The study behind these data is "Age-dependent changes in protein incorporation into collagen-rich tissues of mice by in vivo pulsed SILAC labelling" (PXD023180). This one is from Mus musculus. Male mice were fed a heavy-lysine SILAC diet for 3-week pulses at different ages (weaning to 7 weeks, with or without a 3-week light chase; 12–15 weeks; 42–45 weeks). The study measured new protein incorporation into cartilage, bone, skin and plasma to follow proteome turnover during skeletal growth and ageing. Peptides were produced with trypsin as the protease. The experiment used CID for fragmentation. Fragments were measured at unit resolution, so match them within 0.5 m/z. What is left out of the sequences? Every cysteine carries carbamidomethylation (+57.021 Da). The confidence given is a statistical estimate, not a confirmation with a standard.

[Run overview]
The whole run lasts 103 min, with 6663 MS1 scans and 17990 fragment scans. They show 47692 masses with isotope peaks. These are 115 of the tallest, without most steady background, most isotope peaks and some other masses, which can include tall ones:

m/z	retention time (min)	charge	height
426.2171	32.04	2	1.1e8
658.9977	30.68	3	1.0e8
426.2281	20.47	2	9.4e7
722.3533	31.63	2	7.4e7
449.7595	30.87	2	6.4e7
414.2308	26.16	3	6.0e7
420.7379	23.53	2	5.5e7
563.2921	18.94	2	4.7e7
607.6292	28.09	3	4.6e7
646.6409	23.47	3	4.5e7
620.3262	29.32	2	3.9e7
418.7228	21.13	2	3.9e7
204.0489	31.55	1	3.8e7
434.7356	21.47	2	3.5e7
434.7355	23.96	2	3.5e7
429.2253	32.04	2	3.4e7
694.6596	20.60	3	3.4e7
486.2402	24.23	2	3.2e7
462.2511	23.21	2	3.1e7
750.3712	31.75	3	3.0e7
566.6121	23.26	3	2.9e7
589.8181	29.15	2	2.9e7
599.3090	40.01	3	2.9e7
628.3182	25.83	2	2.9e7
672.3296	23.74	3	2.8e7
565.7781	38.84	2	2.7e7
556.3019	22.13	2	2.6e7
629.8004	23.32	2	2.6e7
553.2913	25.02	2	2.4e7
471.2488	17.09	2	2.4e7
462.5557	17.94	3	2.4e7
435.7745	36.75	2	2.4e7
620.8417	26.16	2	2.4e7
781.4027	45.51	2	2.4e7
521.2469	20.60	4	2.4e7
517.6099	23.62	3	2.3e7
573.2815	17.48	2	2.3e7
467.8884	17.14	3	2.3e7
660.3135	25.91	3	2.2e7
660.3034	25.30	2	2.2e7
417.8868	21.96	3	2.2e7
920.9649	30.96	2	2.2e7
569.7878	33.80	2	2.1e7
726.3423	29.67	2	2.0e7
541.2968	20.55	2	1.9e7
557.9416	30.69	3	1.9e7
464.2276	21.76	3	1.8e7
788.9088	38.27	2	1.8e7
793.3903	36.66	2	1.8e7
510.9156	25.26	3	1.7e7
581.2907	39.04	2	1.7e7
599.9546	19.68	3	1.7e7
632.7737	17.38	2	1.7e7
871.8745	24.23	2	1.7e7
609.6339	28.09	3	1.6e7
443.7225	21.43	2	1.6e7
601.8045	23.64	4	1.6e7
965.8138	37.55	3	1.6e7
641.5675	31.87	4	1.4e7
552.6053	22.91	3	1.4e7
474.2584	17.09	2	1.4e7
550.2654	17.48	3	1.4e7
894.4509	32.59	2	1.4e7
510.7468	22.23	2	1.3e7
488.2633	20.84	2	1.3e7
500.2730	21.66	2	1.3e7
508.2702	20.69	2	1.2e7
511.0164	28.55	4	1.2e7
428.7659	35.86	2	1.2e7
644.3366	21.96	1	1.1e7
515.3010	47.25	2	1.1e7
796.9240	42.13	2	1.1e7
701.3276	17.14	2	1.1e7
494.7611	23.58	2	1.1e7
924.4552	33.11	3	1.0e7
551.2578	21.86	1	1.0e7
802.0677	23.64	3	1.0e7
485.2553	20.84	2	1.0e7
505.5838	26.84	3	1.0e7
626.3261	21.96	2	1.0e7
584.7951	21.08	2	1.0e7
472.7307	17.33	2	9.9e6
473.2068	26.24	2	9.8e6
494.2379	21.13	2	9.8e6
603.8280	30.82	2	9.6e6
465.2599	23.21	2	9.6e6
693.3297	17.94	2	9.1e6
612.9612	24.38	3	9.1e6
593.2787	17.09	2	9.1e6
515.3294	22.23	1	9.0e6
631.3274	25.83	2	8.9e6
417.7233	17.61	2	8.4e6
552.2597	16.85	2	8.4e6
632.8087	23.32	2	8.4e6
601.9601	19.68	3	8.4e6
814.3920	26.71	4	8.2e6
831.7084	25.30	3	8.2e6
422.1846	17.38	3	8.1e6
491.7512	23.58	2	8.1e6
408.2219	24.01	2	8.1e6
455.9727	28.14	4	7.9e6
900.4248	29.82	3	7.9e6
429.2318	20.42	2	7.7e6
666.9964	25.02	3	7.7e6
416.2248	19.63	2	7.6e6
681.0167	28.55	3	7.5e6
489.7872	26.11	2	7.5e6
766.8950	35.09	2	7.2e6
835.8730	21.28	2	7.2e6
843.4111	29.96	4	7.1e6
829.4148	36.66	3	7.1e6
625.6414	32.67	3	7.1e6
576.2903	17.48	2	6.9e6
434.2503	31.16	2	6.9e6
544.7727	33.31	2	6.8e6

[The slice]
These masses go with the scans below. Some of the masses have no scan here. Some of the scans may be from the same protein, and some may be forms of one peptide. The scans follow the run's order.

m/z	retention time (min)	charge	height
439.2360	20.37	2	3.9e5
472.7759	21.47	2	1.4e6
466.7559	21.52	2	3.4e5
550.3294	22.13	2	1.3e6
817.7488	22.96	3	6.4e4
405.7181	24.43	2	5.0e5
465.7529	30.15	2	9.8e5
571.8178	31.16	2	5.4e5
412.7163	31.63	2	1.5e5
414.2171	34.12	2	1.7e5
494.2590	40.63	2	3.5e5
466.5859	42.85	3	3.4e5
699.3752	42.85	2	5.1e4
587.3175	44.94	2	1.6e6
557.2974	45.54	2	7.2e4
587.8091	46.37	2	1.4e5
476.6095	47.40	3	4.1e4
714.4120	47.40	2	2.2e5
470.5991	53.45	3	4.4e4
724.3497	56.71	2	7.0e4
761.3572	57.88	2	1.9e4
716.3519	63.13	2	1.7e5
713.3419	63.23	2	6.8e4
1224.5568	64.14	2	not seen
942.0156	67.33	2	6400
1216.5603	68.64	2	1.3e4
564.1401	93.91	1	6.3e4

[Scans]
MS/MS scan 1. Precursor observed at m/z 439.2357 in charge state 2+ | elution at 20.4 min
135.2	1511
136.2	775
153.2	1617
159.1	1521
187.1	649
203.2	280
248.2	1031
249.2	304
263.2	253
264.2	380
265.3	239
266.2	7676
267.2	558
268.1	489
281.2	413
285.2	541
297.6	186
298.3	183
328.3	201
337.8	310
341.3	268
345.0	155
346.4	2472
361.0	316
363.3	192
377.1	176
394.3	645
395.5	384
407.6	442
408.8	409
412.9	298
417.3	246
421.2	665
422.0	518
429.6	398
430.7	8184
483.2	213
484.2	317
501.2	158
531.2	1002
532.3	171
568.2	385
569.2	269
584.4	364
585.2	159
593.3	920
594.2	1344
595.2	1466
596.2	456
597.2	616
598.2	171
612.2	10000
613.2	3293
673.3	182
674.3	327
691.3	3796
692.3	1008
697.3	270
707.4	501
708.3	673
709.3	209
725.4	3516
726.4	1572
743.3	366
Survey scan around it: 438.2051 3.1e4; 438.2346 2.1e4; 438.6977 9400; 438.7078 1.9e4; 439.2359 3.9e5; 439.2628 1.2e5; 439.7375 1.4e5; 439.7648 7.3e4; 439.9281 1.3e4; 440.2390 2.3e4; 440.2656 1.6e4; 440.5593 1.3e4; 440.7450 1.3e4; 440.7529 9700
Sequence: SVCHLQK(+6.02)
Conf.: 0.99
Identified fragments: y1-H2O = 135.2, y1 = 153.2, a2 = 159.1, b2 = 187.1, y2-H2O = 263.2, y2-NH3 = 264.2, y4++ = 266.2, y2 = 281.2, y5++ = 346.4, y3 = 394.3, prec-H2O++ = 430.7, b4 = 484.2, y4 = 531.2, y4 13C = 532.3, b5 = 597.2, b5 13C = 598.2, y5-NH3 = 674.3, y5 = 691.3, y5 13C = 692.3, b6-H2O = 707.4, b6-NH3 = 708.3, b6-NH3 13C = 709.3, b6 = 725.4, b6 13C = 726.4

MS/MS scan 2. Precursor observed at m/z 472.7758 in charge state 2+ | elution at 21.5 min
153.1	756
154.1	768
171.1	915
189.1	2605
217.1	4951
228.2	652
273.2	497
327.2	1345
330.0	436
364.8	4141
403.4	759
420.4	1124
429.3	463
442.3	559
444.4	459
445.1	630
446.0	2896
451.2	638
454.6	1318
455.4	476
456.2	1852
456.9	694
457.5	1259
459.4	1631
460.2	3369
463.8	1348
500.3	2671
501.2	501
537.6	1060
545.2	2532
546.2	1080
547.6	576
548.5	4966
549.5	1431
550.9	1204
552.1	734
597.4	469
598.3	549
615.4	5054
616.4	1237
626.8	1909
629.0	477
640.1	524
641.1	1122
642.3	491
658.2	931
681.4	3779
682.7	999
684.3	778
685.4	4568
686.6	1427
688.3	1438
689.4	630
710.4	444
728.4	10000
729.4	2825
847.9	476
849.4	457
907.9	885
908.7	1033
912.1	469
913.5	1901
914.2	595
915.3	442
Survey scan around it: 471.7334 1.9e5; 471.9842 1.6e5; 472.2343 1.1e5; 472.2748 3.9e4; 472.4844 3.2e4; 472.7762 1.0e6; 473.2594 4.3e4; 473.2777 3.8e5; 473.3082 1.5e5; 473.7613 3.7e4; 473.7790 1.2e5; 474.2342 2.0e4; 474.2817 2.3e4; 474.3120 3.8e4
Sequence: SEIDNVK(+6.02)K(+6.02)
Conf.: 0.99
Identified fragments: y1 = 153.1, a2 = 189.1, b2 = 217.1, b3 = 330.0, y6++ = 364.8, y7++ = 429.3, b4 = 445.1, prec-H2O++ = 463.8, y4 = 500.3, y4 13C = 501.2, y5-H2O = 597.4, y5-NH3 = 598.3, y5 = 615.4, y5 13C = 616.4, b6-NH3 = 641.1, b6-NH3 13C = 642.3, b6 = 658.2, y6-H2O = 710.4, y6 = 728.4, y6 13C = 729.4

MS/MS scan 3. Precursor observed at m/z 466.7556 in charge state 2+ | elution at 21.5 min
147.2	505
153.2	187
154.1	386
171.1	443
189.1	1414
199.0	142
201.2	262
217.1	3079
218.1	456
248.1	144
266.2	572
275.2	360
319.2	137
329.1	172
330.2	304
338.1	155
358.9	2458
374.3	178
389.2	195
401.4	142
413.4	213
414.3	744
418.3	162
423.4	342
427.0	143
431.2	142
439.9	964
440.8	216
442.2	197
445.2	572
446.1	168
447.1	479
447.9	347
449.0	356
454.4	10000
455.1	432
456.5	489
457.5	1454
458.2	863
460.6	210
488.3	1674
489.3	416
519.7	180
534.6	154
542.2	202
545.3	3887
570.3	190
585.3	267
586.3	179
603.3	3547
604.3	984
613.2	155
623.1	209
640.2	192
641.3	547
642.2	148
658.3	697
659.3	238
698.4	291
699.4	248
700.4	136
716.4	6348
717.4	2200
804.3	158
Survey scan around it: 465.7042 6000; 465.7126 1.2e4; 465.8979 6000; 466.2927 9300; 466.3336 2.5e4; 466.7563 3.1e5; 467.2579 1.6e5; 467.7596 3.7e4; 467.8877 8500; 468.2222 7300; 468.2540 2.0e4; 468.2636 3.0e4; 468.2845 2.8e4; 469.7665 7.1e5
Compared with scan 2, this peptide measures about 12.04 Da lighter. The peaks in common include scan 2's b2, b3, b4 and b6. Shifted by that mass, divided by the ion's charge: scan 2's y4 to 488.3, y5 to 603.3, y6 to 716.4, y6++ to 358.9, y7++ to 423.4.
Sequence: SEIDNVKK
Conf.: 0.99
Identified fragments: y1 = 147.2, a2 = 189.1, b2 = 217.1, y2 = 275.2, b3 = 330.2, y6++ = 358.9, y7++ = 423.4, b4 = 445.2, b4 13C = 446.1, prec-H2O++ = 457.5, y4 = 488.3, y4 13C = 489.3, b5-NH3 = 542.2, y5-H2O = 585.3, y5 = 603.3, y5 13C = 604.3, b6-NH3 = 641.3, b6-NH3 13C = 642.2, b6 = 658.3, b6 13C = 659.3, y6-H2O = 698.4, y6 = 716.4, y6 13C = 717.4

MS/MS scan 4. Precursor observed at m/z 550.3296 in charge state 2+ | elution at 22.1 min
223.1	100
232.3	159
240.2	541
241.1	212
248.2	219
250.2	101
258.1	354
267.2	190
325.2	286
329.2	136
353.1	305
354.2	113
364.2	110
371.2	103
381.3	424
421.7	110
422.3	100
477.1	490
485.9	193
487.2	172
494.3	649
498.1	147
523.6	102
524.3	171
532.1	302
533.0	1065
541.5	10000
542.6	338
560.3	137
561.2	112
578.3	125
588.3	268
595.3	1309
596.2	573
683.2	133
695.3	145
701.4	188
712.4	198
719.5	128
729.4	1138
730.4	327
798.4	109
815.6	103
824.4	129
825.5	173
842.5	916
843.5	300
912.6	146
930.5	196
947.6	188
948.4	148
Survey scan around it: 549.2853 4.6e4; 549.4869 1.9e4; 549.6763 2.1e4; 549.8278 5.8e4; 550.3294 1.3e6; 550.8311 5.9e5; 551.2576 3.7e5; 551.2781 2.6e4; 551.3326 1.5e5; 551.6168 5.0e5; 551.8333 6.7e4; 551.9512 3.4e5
Sequence: EQIK(+6.02)TLNNK(+6.02)
Conf.: 0.99
Identified fragments: b2-H2O = 240.2, b2 = 258.1, b3-H2O = 353.1, y3 = 381.3, y4 = 494.3, prec-H2O++ = 541.5, b5-H2O = 588.3, y5 = 595.3, y5 13C = 596.2, y6 = 729.4, y6 13C = 730.4, y7 = 842.5, y7 13C = 843.5

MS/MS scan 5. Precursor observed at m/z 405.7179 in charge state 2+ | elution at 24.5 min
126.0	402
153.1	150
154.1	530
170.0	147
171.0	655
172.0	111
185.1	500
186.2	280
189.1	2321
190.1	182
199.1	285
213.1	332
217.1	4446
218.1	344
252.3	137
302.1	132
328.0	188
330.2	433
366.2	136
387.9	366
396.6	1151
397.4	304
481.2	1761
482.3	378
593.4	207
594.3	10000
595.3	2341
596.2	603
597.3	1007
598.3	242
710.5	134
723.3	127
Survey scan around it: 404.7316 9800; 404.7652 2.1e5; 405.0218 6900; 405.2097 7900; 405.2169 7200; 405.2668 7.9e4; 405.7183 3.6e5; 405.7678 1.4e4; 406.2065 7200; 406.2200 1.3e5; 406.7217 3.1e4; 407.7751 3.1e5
Relative to scan 2, the neutral mass is about 134.12 Da lighter. Recurring here: that scan's b2, b3 and y1. Moved by the same mass: that scan's y4 to 366.2 (y3 here), y5 to 481.2 (y4 here), y6 to 594.3 (y5 here).
Sequence: SEIDNVK(+6.02)
Conf.: 0.99
Identified fragments: y1 = 153.1, a2 = 189.1, b2-H2O = 199.1, b2 = 217.1, a3 = 302.1, b3 = 330.2, y3 = 366.2, prec-H2O++ = 396.6, y4 = 481.2, y4 13C = 482.3, y5 = 594.3, y5 13C = 595.3

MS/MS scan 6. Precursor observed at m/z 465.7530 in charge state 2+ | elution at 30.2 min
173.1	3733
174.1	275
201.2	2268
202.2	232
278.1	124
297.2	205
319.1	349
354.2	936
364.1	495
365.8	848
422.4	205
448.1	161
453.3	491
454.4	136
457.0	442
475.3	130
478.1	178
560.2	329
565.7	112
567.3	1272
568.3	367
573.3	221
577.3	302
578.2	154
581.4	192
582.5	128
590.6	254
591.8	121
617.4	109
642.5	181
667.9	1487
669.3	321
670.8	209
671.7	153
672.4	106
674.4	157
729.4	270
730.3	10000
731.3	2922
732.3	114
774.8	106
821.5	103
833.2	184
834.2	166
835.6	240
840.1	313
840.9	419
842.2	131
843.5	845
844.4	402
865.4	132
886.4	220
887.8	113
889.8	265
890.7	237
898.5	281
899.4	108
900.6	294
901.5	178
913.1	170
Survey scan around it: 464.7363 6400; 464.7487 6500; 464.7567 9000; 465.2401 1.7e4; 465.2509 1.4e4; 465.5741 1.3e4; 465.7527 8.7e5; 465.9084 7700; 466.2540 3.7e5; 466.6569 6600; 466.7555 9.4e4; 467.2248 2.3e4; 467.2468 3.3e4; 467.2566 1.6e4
Sequence: SLYNVGGSK(+6.02)
Conf.: 0.99
Identified fragments: a2 = 173.1, b2 = 201.2, y3 = 297.2, y4 = 354.2, b3 = 364.1, y7++ = 365.8, y8++ = 422.4, y5 = 453.3, y5 13C = 454.4, b5-NH3 = 560.2, y6 = 567.3, y6 13C = 568.3, b5 = 577.3, b5 13C = 578.2, y7 = 730.3, y7 13C = 731.3, y8 = 843.5, y8 13C = 844.4

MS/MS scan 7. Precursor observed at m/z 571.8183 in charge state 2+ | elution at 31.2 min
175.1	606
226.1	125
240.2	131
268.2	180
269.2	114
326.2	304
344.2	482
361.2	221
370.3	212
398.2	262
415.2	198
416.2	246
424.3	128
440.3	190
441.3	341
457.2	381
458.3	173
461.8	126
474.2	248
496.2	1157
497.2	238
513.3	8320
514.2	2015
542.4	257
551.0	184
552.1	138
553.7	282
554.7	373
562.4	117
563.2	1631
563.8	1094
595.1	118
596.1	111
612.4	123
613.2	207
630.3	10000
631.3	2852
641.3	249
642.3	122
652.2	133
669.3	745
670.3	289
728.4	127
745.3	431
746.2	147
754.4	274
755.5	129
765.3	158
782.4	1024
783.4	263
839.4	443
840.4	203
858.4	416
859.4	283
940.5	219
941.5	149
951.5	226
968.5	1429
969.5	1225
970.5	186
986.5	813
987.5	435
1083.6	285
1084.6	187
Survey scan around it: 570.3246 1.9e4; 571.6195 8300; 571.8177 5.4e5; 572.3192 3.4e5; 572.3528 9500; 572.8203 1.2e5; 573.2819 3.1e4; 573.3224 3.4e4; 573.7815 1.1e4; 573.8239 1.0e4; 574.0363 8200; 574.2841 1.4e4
Sequence: RQLDGVLGER
Conf.: 0.99
Identified fragments: y1 = 175.1, y3-NH3 = 344.2, y3 = 361.2, a3 = 370.3, b3 = 398.2, y4-NH3 = 457.2, y4 = 474.2, b4-NH3 = 496.2, b4-NH3 13C = 497.2, b4 = 513.3, b4 13C = 514.2, a5 = 542.4, y6-NH3 = 613.2, y6 = 630.3, y6 13C = 631.3, b6 = 669.3, b6 13C = 670.3, y7 = 745.3, y7 13C = 746.2, a7 = 754.4, b7 = 782.4, b7 13C = 783.4, b8 = 839.4, y8 = 858.4, y8 13C = 859.4, a9 = 940.5, b9-NH3 = 951.5, b9 = 968.5, y9 = 986.5, y9 13C = 987.5

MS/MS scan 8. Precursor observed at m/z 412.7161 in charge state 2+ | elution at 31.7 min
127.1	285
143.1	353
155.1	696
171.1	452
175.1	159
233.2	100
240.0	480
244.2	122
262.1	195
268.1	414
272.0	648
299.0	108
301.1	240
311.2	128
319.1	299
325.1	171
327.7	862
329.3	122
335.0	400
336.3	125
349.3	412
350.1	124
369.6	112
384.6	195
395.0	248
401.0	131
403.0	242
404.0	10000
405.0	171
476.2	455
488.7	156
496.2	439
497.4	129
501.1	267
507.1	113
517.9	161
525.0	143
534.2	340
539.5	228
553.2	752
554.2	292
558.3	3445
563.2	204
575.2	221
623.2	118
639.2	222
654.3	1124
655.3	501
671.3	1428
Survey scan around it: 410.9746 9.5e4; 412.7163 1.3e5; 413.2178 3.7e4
Sequence: GLTGFSSR
Conf.: 0.99
Identified fragments: a2 = 143.1, b2 = 171.1, b3 = 272.0, y6++ = 327.7, y3 = 349.3, y3 13C = 350.1, prec-H2O++ = 404.0, b5 = 476.2, y4 = 496.2, y4 13C = 497.4, y5 = 553.2, y5 13C = 554.2, b6 = 563.2, y6 = 654.3, y6 13C = 655.3

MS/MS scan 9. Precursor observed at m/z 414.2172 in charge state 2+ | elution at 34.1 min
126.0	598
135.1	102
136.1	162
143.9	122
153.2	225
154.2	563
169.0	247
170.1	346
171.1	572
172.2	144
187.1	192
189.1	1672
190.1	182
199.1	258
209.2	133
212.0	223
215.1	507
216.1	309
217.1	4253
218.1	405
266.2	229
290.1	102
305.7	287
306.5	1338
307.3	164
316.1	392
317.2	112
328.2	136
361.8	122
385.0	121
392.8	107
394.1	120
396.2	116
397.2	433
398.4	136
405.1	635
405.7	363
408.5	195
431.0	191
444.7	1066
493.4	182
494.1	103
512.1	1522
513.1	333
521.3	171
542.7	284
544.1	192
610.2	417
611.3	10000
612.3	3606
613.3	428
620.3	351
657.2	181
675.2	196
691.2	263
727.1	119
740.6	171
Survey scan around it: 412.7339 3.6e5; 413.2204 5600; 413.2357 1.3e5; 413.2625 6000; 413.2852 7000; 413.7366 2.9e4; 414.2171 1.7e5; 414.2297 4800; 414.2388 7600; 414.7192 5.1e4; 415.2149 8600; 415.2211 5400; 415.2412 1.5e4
Sequence: SEVDMLK(+6.02)
Conf.: 0.99
Identified fragments: y1 = 153.2, a2 = 189.1, b2-H2O = 199.1, b2 = 217.1, y2 = 266.2, y5++ = 306.5, b3 = 316.1, y3 = 397.2, y4 = 512.1, y4 13C = 513.1, y5 = 611.3, y5 13C = 612.3

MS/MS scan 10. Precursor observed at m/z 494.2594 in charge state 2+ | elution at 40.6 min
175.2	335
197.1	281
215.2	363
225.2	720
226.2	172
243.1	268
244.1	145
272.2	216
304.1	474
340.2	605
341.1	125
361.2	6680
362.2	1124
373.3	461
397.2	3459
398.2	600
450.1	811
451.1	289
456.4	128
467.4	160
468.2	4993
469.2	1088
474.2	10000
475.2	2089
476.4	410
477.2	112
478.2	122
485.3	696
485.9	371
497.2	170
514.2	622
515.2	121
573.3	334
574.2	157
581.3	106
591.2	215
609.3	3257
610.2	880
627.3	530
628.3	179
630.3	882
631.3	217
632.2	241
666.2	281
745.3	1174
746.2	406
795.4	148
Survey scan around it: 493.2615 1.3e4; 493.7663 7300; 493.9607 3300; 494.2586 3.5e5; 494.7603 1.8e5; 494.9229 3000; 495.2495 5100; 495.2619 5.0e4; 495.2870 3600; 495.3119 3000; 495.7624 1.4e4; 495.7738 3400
Compared with scan 7, this peptide measures about 155.12 Da lighter. Shared peaks include scan 7's y1, y3, y4, y6 and y7. Shifted by that mass: that scan's b3 to 243.1 (b2 here), b6 to 514.2 (b5 here), b7 to 627.3 (b6 here).
Sequence: Q(+0.98)LDGVLGER
Conf.: 0.95
Identified fragments: y1 = 175.2, a2 = 215.2, b2-H2O = 225.2, b2 = 243.1, y2 = 304.1, b3-H2O = 340.2, y3 = 361.2, y3 13C = 362.2, y7++ = 373.3, b4-H2O = 397.2, y4 = 474.2, y4 13C = 475.2, prec-H2O++ = 485.3, b5 = 514.2, b5 13C = 515.2, y5 = 573.3, y5 13C = 574.2, b6-H2O = 609.3, b6 = 627.3, b6 13C = 628.3, y6 = 630.3, y6 13C = 631.3, b7-H2O = 666.2, y7 = 745.3, y7 13C = 746.2, b8-H2O = 795.4

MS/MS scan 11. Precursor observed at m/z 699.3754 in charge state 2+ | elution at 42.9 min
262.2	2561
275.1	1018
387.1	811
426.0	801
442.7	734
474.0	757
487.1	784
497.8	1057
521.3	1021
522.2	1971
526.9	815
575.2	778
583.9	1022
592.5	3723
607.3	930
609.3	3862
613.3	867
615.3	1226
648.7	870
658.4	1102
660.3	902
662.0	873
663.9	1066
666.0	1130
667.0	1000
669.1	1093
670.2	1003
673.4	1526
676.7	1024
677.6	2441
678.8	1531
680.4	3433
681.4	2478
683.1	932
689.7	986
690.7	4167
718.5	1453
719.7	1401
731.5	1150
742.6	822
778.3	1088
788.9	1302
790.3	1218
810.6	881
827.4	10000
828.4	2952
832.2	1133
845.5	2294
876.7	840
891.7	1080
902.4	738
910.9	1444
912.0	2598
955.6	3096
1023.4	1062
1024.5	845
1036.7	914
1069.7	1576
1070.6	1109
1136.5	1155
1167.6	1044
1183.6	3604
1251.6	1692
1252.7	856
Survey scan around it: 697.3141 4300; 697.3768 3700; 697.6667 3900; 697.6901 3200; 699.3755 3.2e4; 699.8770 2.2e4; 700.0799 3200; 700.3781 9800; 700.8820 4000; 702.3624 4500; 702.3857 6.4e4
Sequence: TLNNKFASFIDK
Conf.: 0.99
Identified fragments: y2 = 262.2, y4 = 522.2, y10++ = 592.5, y5 = 609.3, y6 = 680.4, prec-H2O++ = 690.7, b6 = 718.5, y7 = 827.4, y7 13C = 828.4, y8 = 955.6, b9 = 1023.4, b9 13C = 1024.5, y9 = 1069.7, y9 13C = 1070.6, b10 = 1136.5, y10 = 1183.6, b11 = 1251.6, b11 13C = 1252.7

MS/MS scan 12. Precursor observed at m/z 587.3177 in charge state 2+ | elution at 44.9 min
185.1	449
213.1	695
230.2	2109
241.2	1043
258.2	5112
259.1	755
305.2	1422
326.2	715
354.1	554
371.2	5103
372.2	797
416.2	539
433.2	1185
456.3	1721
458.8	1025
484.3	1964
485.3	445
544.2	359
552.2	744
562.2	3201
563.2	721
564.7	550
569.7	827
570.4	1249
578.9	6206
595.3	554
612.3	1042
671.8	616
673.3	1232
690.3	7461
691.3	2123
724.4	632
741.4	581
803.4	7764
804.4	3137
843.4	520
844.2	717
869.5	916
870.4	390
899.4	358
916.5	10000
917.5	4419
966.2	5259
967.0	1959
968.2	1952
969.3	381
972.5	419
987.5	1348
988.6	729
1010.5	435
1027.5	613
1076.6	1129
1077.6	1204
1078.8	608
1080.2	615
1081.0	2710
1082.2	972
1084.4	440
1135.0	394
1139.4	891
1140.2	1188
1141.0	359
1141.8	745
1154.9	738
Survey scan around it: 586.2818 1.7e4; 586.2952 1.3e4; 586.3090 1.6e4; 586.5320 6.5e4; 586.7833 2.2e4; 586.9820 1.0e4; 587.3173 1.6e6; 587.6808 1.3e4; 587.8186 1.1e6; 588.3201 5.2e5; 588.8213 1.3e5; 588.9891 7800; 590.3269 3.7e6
Sequence: WALLQEQGTK
Conf.: 0.99
Identified fragments: a2 or y2-H2O = 230.2, b2 = 258.2, y3 = 305.2, b3-NH3 = 354.1, b3 = 371.2, b3 13C = 372.2, y4-NH3 = 416.2, y4 = 433.2, a4 = 456.3, y8++ = 458.8, b4 = 484.3, b4 13C = 485.3, y5-H2O = 544.2, y5 = 562.2, y5 13C = 563.2, b5-NH3 = 595.3, b5 = 612.3, y6-NH3 = 673.3, y6 = 690.3, y6 13C = 691.3, b6-NH3 = 724.4, b6 = 741.4, y7 = 803.4, y7 13C = 804.4, b7 = 869.5, b7 13C = 870.4, y8-NH3 = 899.4, y8 = 916.5, y8 13C = 917.5, y9 = 987.5, y9 13C = 988.6, b9-NH3 = 1010.5, b9 = 1027.5

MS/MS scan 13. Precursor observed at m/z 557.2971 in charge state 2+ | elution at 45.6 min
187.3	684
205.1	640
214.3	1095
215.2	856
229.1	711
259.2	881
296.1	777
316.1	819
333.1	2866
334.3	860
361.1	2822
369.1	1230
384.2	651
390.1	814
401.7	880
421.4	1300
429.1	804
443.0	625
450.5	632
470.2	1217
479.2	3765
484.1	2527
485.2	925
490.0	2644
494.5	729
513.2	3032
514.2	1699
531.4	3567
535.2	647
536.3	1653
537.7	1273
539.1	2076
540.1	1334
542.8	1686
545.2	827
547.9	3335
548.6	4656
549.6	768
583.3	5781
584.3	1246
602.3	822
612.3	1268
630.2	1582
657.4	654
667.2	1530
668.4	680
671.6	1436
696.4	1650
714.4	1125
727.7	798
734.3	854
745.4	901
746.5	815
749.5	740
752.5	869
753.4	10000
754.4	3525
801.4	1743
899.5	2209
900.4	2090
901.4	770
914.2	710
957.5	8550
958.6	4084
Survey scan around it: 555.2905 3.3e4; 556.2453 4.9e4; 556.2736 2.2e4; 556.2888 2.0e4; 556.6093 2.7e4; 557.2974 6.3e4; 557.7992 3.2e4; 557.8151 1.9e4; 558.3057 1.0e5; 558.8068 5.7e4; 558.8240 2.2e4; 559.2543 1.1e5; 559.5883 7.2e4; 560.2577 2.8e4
Sequence: GVGFGLVDSEK(+6.02)
Conf.: 0.99
Identified fragments: a4 = 333.1, b4 = 361.1, y3 = 369.1, y9++ = 479.2, y4 = 484.1, y4 13C = 485.2, b6-H2O = 513.2, b6 = 531.4, prec-H2O++ = 548.6, y5 = 583.3, y5 13C = 584.3, a7 = 602.3, b7-H2O = 612.3, b7 = 630.2, y6 = 696.4, b8 = 745.4, y7 = 753.4, y7 13C = 754.4, y8 = 900.4, y8 13C = 901.4, y9 = 957.5, y9 13C = 958.6

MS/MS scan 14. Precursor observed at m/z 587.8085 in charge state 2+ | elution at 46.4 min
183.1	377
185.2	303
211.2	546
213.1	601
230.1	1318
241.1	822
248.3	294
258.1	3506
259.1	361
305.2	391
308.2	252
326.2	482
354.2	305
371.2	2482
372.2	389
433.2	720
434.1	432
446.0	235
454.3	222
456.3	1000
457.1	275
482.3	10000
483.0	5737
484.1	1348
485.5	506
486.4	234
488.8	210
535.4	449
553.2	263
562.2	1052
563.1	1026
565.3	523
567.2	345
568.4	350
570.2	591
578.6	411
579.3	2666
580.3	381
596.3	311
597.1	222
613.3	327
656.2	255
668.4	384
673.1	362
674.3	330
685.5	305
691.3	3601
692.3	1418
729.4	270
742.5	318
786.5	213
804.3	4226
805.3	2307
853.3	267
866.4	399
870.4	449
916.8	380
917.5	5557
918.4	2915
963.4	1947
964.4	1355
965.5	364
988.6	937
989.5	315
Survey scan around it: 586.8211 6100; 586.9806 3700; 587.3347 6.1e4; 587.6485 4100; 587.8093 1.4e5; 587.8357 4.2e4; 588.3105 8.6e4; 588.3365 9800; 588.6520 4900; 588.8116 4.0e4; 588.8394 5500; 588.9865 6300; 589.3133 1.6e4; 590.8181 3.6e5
Relative to scan 12, this peptide measures about 0.98 Da heavier. Recurring here: scan 12's b2, b3, y3, y4 and y5.
Sequence: WALLQ(+0.98)EQGTK
Conf.: 0.99
Identified fragments: a2 or y2-H2O = 230.1, b2-NH3 = 241.1, y2 = 248.3, b2 = 258.1, y3 = 305.2, b3 = 371.2, b3 13C = 372.2, y4 = 433.2, a4 = 456.3, y5 = 562.2, b5-NH3 = 596.3, b5 = 613.3, y6 = 691.3, y6 13C = 692.3, b6 = 742.5, y7 = 804.3, y7 13C = 805.3, b7 = 870.4, y8 = 917.5, y8 13C = 918.4, y9 = 988.6, y9 13C = 989.5

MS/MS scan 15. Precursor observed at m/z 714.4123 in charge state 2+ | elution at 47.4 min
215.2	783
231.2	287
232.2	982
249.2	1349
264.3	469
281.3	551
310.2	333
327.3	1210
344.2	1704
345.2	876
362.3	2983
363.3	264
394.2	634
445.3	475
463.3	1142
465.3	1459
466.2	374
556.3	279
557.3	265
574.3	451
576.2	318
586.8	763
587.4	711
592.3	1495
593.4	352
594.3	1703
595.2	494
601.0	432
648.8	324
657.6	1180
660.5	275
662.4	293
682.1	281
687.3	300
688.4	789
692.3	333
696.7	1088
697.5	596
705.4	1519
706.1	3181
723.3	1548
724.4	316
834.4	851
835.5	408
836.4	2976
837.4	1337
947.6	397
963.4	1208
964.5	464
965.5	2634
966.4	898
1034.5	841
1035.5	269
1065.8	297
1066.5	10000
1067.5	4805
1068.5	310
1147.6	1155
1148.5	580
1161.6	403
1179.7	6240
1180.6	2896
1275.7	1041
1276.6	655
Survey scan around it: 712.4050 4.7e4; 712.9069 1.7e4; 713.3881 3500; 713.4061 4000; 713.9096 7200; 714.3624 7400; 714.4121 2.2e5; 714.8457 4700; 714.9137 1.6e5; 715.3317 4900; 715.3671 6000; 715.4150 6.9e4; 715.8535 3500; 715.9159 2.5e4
Sequence: NK(+6.02)LTELEEALQK(+6.02)
Conf.: 0.99
Identified fragments: b2-H2O = 231.2, b2-NH3 = 232.2, b2 = 249.2, y2 = 281.3, b3-H2O = 344.2, b3 = 362.3, b3 13C = 363.3, y3 = 394.2, b4-H2O = 445.3, b4 = 463.3, y4 = 465.3, y4 13C = 466.2, b5-H2O = 574.3, y5-H2O = 576.2, b5 = 592.3, b5 13C = 593.4, y5 = 594.3, y5 13C = 595.2, y11++ = 657.6, b6-H2O = 687.3, b6-NH3 = 688.4, y6 = 723.3, y6 13C = 724.4, b7 = 834.4, b7 13C = 835.5, y7 = 836.4, y7 13C = 837.4, y8-H2O = 947.6, b8 = 963.4, b8 13C = 964.5, y8 = 965.5, y8 13C = 966.4, b9 = 1034.5, b9 13C = 1035.5, y9 = 1066.5, y9 13C = 1067.5, b10 = 1147.6, b10 13C = 1148.5, y10-H2O = 1161.6, y10 = 1179.7, y10 13C = 1180.6, b11 = 1275.7, b11 13C = 1276.6

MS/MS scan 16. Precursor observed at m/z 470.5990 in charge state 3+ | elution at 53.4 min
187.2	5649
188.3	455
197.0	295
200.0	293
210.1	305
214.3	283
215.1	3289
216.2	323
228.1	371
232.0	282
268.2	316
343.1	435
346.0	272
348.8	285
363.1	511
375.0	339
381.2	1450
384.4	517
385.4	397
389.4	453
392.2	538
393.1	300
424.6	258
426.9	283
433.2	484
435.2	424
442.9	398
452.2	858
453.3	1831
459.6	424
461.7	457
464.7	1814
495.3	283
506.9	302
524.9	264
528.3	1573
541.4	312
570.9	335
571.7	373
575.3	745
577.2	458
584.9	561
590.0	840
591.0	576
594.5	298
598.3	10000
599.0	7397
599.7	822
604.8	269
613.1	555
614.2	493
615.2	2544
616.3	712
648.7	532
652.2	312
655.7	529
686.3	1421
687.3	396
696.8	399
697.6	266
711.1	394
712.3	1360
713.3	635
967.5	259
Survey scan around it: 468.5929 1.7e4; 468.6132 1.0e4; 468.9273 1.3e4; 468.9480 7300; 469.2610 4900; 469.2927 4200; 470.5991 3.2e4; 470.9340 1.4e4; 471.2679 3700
Sequence: TLNNK(+6.02)FASFIDK(+6.02)
Conf.: 0.99
Identified fragments: a2 = 187.2, b2-H2O = 197.0, b2 = 215.1, y2 = 268.2, y3 = 381.2, prec-H2O+++ = 464.7, y4 = 528.3, y9++ = 541.4, b5 = 577.2, y10-NH3++ = 590.0, y10++ = 598.3, y5 = 615.2, y5 13C = 616.3, y6 = 686.3, y6 13C = 687.3, y8 = 967.5

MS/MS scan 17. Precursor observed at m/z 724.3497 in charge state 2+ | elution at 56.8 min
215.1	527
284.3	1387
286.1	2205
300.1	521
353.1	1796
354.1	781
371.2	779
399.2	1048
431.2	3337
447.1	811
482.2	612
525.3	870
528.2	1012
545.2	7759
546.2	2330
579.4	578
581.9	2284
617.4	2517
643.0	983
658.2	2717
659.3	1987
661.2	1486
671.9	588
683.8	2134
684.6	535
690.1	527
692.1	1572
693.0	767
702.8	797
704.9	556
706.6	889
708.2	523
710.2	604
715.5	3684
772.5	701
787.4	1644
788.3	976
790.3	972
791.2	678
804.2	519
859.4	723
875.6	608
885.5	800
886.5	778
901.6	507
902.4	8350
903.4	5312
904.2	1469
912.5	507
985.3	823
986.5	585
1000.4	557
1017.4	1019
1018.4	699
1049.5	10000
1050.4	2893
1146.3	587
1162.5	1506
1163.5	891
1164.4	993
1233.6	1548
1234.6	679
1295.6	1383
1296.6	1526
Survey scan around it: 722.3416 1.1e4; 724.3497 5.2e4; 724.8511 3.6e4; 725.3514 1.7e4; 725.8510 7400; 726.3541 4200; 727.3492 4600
Sequence: VDALM(+15.99)DEINFMK(+6.02)
Conf.: 0.99
Identified fragments: b2 = 215.1, y2 = 284.3, b3 = 286.1, a4 = 371.2, b4 = 399.2, y3 = 431.2, y8++ = 525.3, b5-H2O or y4-NH3 = 528.2, y4 = 545.2, y9++ = 581.9, y10++ = 617.4, y5 = 658.2, b6 = 661.2, prec-H2O++ = 715.5, y6 = 787.4, y6 13C = 788.3, b7 = 790.3, b8-H2O or y7-NH3 = 885.5, y7 = 902.4, b9-NH3 = 1000.4, b9 = 1017.4, b9 13C = 1018.4, y8 = 1049.5, y8 13C = 1050.4, b10-H2O = 1146.3, y9 = 1162.5, y9 13C = 1163.5, b10 = 1164.4, y10 = 1233.6, y10 13C = 1234.6, b11 = 1295.6

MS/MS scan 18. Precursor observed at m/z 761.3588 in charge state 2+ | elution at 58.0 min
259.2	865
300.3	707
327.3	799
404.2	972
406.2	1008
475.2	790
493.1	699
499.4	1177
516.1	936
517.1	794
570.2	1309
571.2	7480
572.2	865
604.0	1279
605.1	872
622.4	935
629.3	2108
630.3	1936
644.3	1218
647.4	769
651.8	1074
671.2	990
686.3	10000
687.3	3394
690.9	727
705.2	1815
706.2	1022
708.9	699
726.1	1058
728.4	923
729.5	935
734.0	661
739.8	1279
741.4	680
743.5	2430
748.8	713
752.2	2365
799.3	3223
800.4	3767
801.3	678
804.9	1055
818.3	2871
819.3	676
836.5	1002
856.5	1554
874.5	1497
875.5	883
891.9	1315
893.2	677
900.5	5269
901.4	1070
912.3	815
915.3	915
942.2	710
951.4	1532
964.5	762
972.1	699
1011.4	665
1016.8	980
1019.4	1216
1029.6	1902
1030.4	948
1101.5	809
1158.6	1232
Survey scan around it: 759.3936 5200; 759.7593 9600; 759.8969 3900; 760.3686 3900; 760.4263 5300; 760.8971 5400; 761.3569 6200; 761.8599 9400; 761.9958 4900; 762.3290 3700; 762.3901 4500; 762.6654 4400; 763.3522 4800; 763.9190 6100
Sequence: ESFEETLDPFSSK(+6.02)
Conf.: 0.99
Identified fragments: y3 = 327.3, b4-H2O = 475.2, b4 = 493.1, y5 = 571.2, y5 13C = 572.2, y6 = 686.3, y6 13C = 687.3, b6-H2O = 705.2, b6-H2O 13C = 706.2, y7 = 799.3, b7-H2O = 818.3, b7-H2O 13C = 819.3, b7 = 836.5, y8 = 900.5, y8 13C = 901.4, b8 = 951.4, y9-H2O = 1011.4, y9 = 1029.6, y10 = 1158.6

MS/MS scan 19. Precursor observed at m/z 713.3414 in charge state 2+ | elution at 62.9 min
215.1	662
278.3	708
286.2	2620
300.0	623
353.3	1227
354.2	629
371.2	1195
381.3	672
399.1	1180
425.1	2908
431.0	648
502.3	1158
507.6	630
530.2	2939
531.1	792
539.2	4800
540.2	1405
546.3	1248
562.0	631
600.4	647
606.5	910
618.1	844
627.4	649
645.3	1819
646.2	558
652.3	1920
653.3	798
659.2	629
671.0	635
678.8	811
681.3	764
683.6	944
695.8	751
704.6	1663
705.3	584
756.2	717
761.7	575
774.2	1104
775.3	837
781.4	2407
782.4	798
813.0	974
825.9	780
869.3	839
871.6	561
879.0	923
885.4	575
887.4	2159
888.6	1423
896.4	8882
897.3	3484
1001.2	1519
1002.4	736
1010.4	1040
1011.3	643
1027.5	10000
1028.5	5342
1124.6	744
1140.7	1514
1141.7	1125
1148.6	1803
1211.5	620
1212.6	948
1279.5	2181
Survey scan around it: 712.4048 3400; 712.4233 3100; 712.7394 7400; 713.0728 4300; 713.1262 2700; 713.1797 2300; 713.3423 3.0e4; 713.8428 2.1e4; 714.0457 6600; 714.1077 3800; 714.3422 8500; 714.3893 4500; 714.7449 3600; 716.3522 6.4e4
Compared with scan 17, the neutral mass is about 22.02 Da lighter. Recurring here: that scan's b2, b3 and b4. Moved by the same mass, divided by the ion's charge: scan 17's y8 to 1027.5, y9 to 1140.7, y10 to 1211.5, y10++ to 606.5.
Sequence: VDALMDEINFMK
Conf.: 0.99
Identified fragments: b2 = 215.1, y2 = 278.3, b3 = 286.2, a4 = 371.2, b4-H2O = 381.3, b4 = 399.1, y3 = 425.1, a5 = 502.3, b5 = 530.2, b5 13C = 531.1, y4 = 539.2, y4 13C = 540.2, y10++ = 606.5, b6-H2O = 627.4, b6 = 645.3, b6 13C = 646.2, y5 = 652.3, y5 13C = 653.3, prec-H2O++ = 704.6, b7-H2O = 756.2, b7 = 774.2, y6 = 781.4, y6 13C = 782.4, b8-H2O = 869.3, b8 = 887.4, y7 = 896.4, y7 13C = 897.3, b9 = 1001.2, b9 13C = 1002.4, y8-NH3 = 1010.4, y8-NH3 13C = 1011.3, y8 = 1027.5, y8 13C = 1028.5, y9 = 1140.7, y9 13C = 1141.7, b10 = 1148.6, y10 = 1211.5, b11 = 1279.5

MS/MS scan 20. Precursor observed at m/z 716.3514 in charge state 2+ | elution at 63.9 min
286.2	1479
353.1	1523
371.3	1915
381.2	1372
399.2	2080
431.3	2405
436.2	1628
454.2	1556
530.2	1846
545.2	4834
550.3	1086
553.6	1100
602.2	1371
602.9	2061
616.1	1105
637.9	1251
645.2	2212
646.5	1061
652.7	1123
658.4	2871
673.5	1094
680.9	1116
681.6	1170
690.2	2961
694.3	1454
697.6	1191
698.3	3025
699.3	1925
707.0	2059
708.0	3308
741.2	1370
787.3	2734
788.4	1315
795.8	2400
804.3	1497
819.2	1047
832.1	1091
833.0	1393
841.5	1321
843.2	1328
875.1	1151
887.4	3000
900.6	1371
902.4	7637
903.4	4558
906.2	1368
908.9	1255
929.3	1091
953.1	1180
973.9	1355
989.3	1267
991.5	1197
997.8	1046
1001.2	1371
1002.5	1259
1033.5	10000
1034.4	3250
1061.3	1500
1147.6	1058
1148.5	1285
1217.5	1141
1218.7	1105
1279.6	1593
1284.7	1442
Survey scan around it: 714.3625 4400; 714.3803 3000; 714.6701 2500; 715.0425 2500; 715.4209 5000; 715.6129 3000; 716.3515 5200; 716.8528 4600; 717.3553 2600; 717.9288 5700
Against scan 19, this peptide measures about 6.02 Da heavier. Shared peaks include scan 19's b3, b4, b5, b6, b8, b10 and b11. Shifted by that mass: scan 19's y3 to 431.3, y4 to 545.2, y5 to 658.4, y6 to 787.3, y7 to 902.4.
Sequence: VDALMDEINFMK(+6.02)
Conf.: 0.99
Identified fragments: b3 = 286.2, a4 = 371.3, b4-H2O = 381.2, b4 = 399.2, y3 = 431.3, b5 = 530.2, y4 = 545.2, b6 = 645.2, y5 = 658.4, y6 = 787.3, y6 13C = 788.4, b8 = 887.4, y7 = 902.4, y7 13C = 903.4, y8 = 1033.5, y8 13C = 1034.4, b10 = 1148.5, y10 = 1217.5, y10 13C = 1218.7, b11 = 1279.6

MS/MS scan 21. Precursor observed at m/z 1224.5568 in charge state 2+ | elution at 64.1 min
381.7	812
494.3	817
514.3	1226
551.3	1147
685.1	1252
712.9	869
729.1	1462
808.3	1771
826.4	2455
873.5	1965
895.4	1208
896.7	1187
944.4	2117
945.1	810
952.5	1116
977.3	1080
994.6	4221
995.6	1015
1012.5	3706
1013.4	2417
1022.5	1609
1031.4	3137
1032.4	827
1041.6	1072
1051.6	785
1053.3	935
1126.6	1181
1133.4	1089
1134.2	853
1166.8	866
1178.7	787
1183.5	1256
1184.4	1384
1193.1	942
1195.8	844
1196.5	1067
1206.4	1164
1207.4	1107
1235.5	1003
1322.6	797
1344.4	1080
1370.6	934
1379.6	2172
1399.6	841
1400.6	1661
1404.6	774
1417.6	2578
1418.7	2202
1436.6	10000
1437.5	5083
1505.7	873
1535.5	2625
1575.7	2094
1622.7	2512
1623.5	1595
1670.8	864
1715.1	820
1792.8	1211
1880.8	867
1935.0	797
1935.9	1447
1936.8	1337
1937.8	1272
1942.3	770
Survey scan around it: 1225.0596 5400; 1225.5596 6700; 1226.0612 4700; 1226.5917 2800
Sequence: GGGGLGLGSGLSVGGSGFSAGSSQGGM(+15.99)SF
Conf.: 0.99
Identified fragments: b7-H2O = 494.3, b8-H2O = 551.3, b11-H2O = 808.3, b11 = 826.4, b12-H2O = 895.4, y10 = 944.4, b13 = 1012.5, b13 13C = 1013.4, y11 = 1031.4, y11 13C = 1032.4, b14-H2O = 1051.6, b15 = 1126.6, y13 = 1235.5, y14 = 1322.6, y15 = 1379.6, b18-H2O = 1399.6, b18 = 1417.6, b18 13C = 1418.7, y16 = 1436.6, y16 13C = 1437.5, y17 = 1535.5, b20 = 1575.7, y18 = 1622.7, y18 13C = 1623.5, y20 = 1792.8, b24 = 1935.0, y22 = 1936.8, y22 13C = 1937.8

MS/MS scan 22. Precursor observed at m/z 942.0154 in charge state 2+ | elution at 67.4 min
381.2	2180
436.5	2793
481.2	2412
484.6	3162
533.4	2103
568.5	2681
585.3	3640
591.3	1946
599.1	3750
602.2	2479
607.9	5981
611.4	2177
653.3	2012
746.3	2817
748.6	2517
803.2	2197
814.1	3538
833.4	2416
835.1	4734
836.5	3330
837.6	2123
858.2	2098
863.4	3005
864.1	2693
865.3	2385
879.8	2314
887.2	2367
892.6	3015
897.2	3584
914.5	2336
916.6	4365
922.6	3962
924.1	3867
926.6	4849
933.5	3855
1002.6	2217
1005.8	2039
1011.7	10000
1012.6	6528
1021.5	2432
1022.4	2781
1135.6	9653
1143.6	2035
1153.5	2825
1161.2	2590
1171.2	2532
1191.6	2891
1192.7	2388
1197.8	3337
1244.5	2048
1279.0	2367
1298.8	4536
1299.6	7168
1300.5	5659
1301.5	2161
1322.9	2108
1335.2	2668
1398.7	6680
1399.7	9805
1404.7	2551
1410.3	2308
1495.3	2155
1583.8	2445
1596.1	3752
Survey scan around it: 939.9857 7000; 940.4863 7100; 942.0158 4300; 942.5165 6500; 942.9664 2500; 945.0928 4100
Sequence: VGLSDLYNGQILETIGGK(+6.02)
Conf.: 0.80
Identified fragments: y5 = 481.2, y11++ = 568.5, b6 = 585.3, b7 = 748.6, y8 = 836.5, y8 13C = 837.6, y16++ = 864.1, y17++ = 892.6, y10 = 1021.5, y11 = 1135.6, b11-NH3 = 1143.6, y12 = 1298.8

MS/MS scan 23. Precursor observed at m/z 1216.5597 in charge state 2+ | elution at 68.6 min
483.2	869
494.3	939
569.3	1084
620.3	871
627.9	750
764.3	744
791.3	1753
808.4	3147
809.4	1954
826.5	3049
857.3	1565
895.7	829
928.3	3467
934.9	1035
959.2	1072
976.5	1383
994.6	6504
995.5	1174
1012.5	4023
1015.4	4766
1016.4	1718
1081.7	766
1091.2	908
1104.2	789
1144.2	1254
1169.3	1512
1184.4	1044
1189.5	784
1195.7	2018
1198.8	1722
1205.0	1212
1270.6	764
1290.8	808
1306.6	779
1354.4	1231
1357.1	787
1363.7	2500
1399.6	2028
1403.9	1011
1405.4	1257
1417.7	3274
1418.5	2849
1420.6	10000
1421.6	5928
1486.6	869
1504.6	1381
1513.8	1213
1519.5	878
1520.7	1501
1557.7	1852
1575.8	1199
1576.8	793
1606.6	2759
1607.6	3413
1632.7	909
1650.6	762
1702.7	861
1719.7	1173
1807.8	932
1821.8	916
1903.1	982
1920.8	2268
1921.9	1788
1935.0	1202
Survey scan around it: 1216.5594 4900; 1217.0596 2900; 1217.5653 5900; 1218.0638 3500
Relative to scan 21, the neutral mass is about 15.99 Da lighter. Recurring here: that scan's b11, b13, b18, b20 and b24. Moved by the same mass: scan 21's y10 to 928.3, y11 to 1015.4, y14 to 1306.6, y15 to 1363.7, y16 to 1420.6.
Sequence: GGGGLGLGSGLSVGGSGFSAGSSQGGMSF
Conf.: 0.99
Identified fragments: b7-H2O = 494.3, b8 = 569.3, b11-H2O = 808.4, b11-H2O 13C = 809.4, b11 = 826.5, y9 = 857.3, y10 = 928.3, b13-H2O = 994.6, b13-H2O 13C = 995.5, b13 = 1012.5, y11 = 1015.4, y11 13C = 1016.4, b16-H2O = 1195.7, b17 = 1270.6, y14 = 1306.6, y15 = 1363.7, b18-H2O = 1399.6, b18 = 1417.7, y16 = 1420.6, y16 13C = 1421.6, b19 = 1504.6, y17 = 1519.5, b20-H2O = 1557.7, b20 = 1575.8, b20 13C = 1576.8, y18 = 1606.6, y18 13C = 1607.6, b21 = 1632.7, y19-NH3 = 1702.7, y19 = 1719.7, y22 = 1920.8, y22 13C = 1921.9, b24 = 1935.0

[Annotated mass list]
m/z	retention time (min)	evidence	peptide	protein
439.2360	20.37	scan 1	SVCHLQK(+6.02)	Anxa2
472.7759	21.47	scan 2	SEIDNVK(+6.02)K(+6.02)	Krt5 (or a close relative)
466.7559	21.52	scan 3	SEIDNVKK	Krt5 (or a close relative)
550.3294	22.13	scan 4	EQIK(+6.02)TLNNK(+6.02)	Krt5 (or a close relative)
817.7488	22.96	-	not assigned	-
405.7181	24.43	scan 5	SEIDNVK(+6.02)	Krt5 (or a close relative)
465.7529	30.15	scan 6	SLYNVGGSK(+6.02)	Krt5 (or a close relative)
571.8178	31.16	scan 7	RQLDGVLGER	Krt5 (or a close relative)
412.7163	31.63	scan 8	GLTGFSSR	Krt85 (or a close relative)
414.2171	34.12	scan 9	SEVDMLK(+6.02)	Anxa2
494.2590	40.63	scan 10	Q(+0.98)LDGVLGER	Krt5 (or a close relative)
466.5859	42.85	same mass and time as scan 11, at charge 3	TLNNKFASFIDK	Krt5 (or a close relative)
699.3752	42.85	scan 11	TLNNKFASFIDK	Krt5 (or a close relative)
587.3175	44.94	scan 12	WALLQEQGTK	Krt5 (or a close relative)
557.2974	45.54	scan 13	GVGFGLVDSEK(+6.02)	Casq1
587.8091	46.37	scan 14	WALLQ(+0.98)EQGTK	Krt5 (or a close relative)
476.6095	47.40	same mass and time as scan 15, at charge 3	NK(+6.02)LTELEEALQK(+6.02)	Krt5 (or a close relative)
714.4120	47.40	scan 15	NK(+6.02)LTELEEALQK(+6.02)	Krt5 (or a close relative)
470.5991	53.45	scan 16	TLNNK(+6.02)FASFIDK(+6.02)	Krt5 (or a close relative)
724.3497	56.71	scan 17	VDALM(+15.99)DEINFMK(+6.02)	Krt5 (or a close relative)
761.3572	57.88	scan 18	ESFEETLDPFSSK(+6.02)	F13a1
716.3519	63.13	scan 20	VDALMDEINFMK(+6.02)	Krt5 (or a close relative)
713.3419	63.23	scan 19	VDALMDEINFMK	Krt5 (or a close relative)
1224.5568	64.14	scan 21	GGGGLGLGSGLSVGGSGFSAGSSQGGM(+15.99)SF	Krt5 (or a close relative)
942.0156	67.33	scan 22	VGLSDLYNGQILETIGGK(+6.02) (uncertain)	Postn, if the peptide is right
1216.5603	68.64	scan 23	GGGGLGLGSGLSVGGSGFSAGSSQGGMSF	Krt5 (or a close relative)
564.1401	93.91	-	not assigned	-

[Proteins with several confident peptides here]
- Scans 1 and 9: 2 peptides of Annexin A2 (Anxa2, P07356). These scans cover residues 221-227 and 296-302 of its 339 residues.
- Scans 2, 3, 4, 5, 6, 7, 10, 11, 12, 14, 15, 16, 17, 19, 20, 21 and 23: 11 peptides of Keratin, type II cytoskeletal 5 (Krt5, Q922U2). These scans cover residues 61-69, 164-179, 194-203, 222-231, 287-298, 392-399, 424-435 and 527-555 of its 580 residues. 3 of the peptides could also come from a close relative.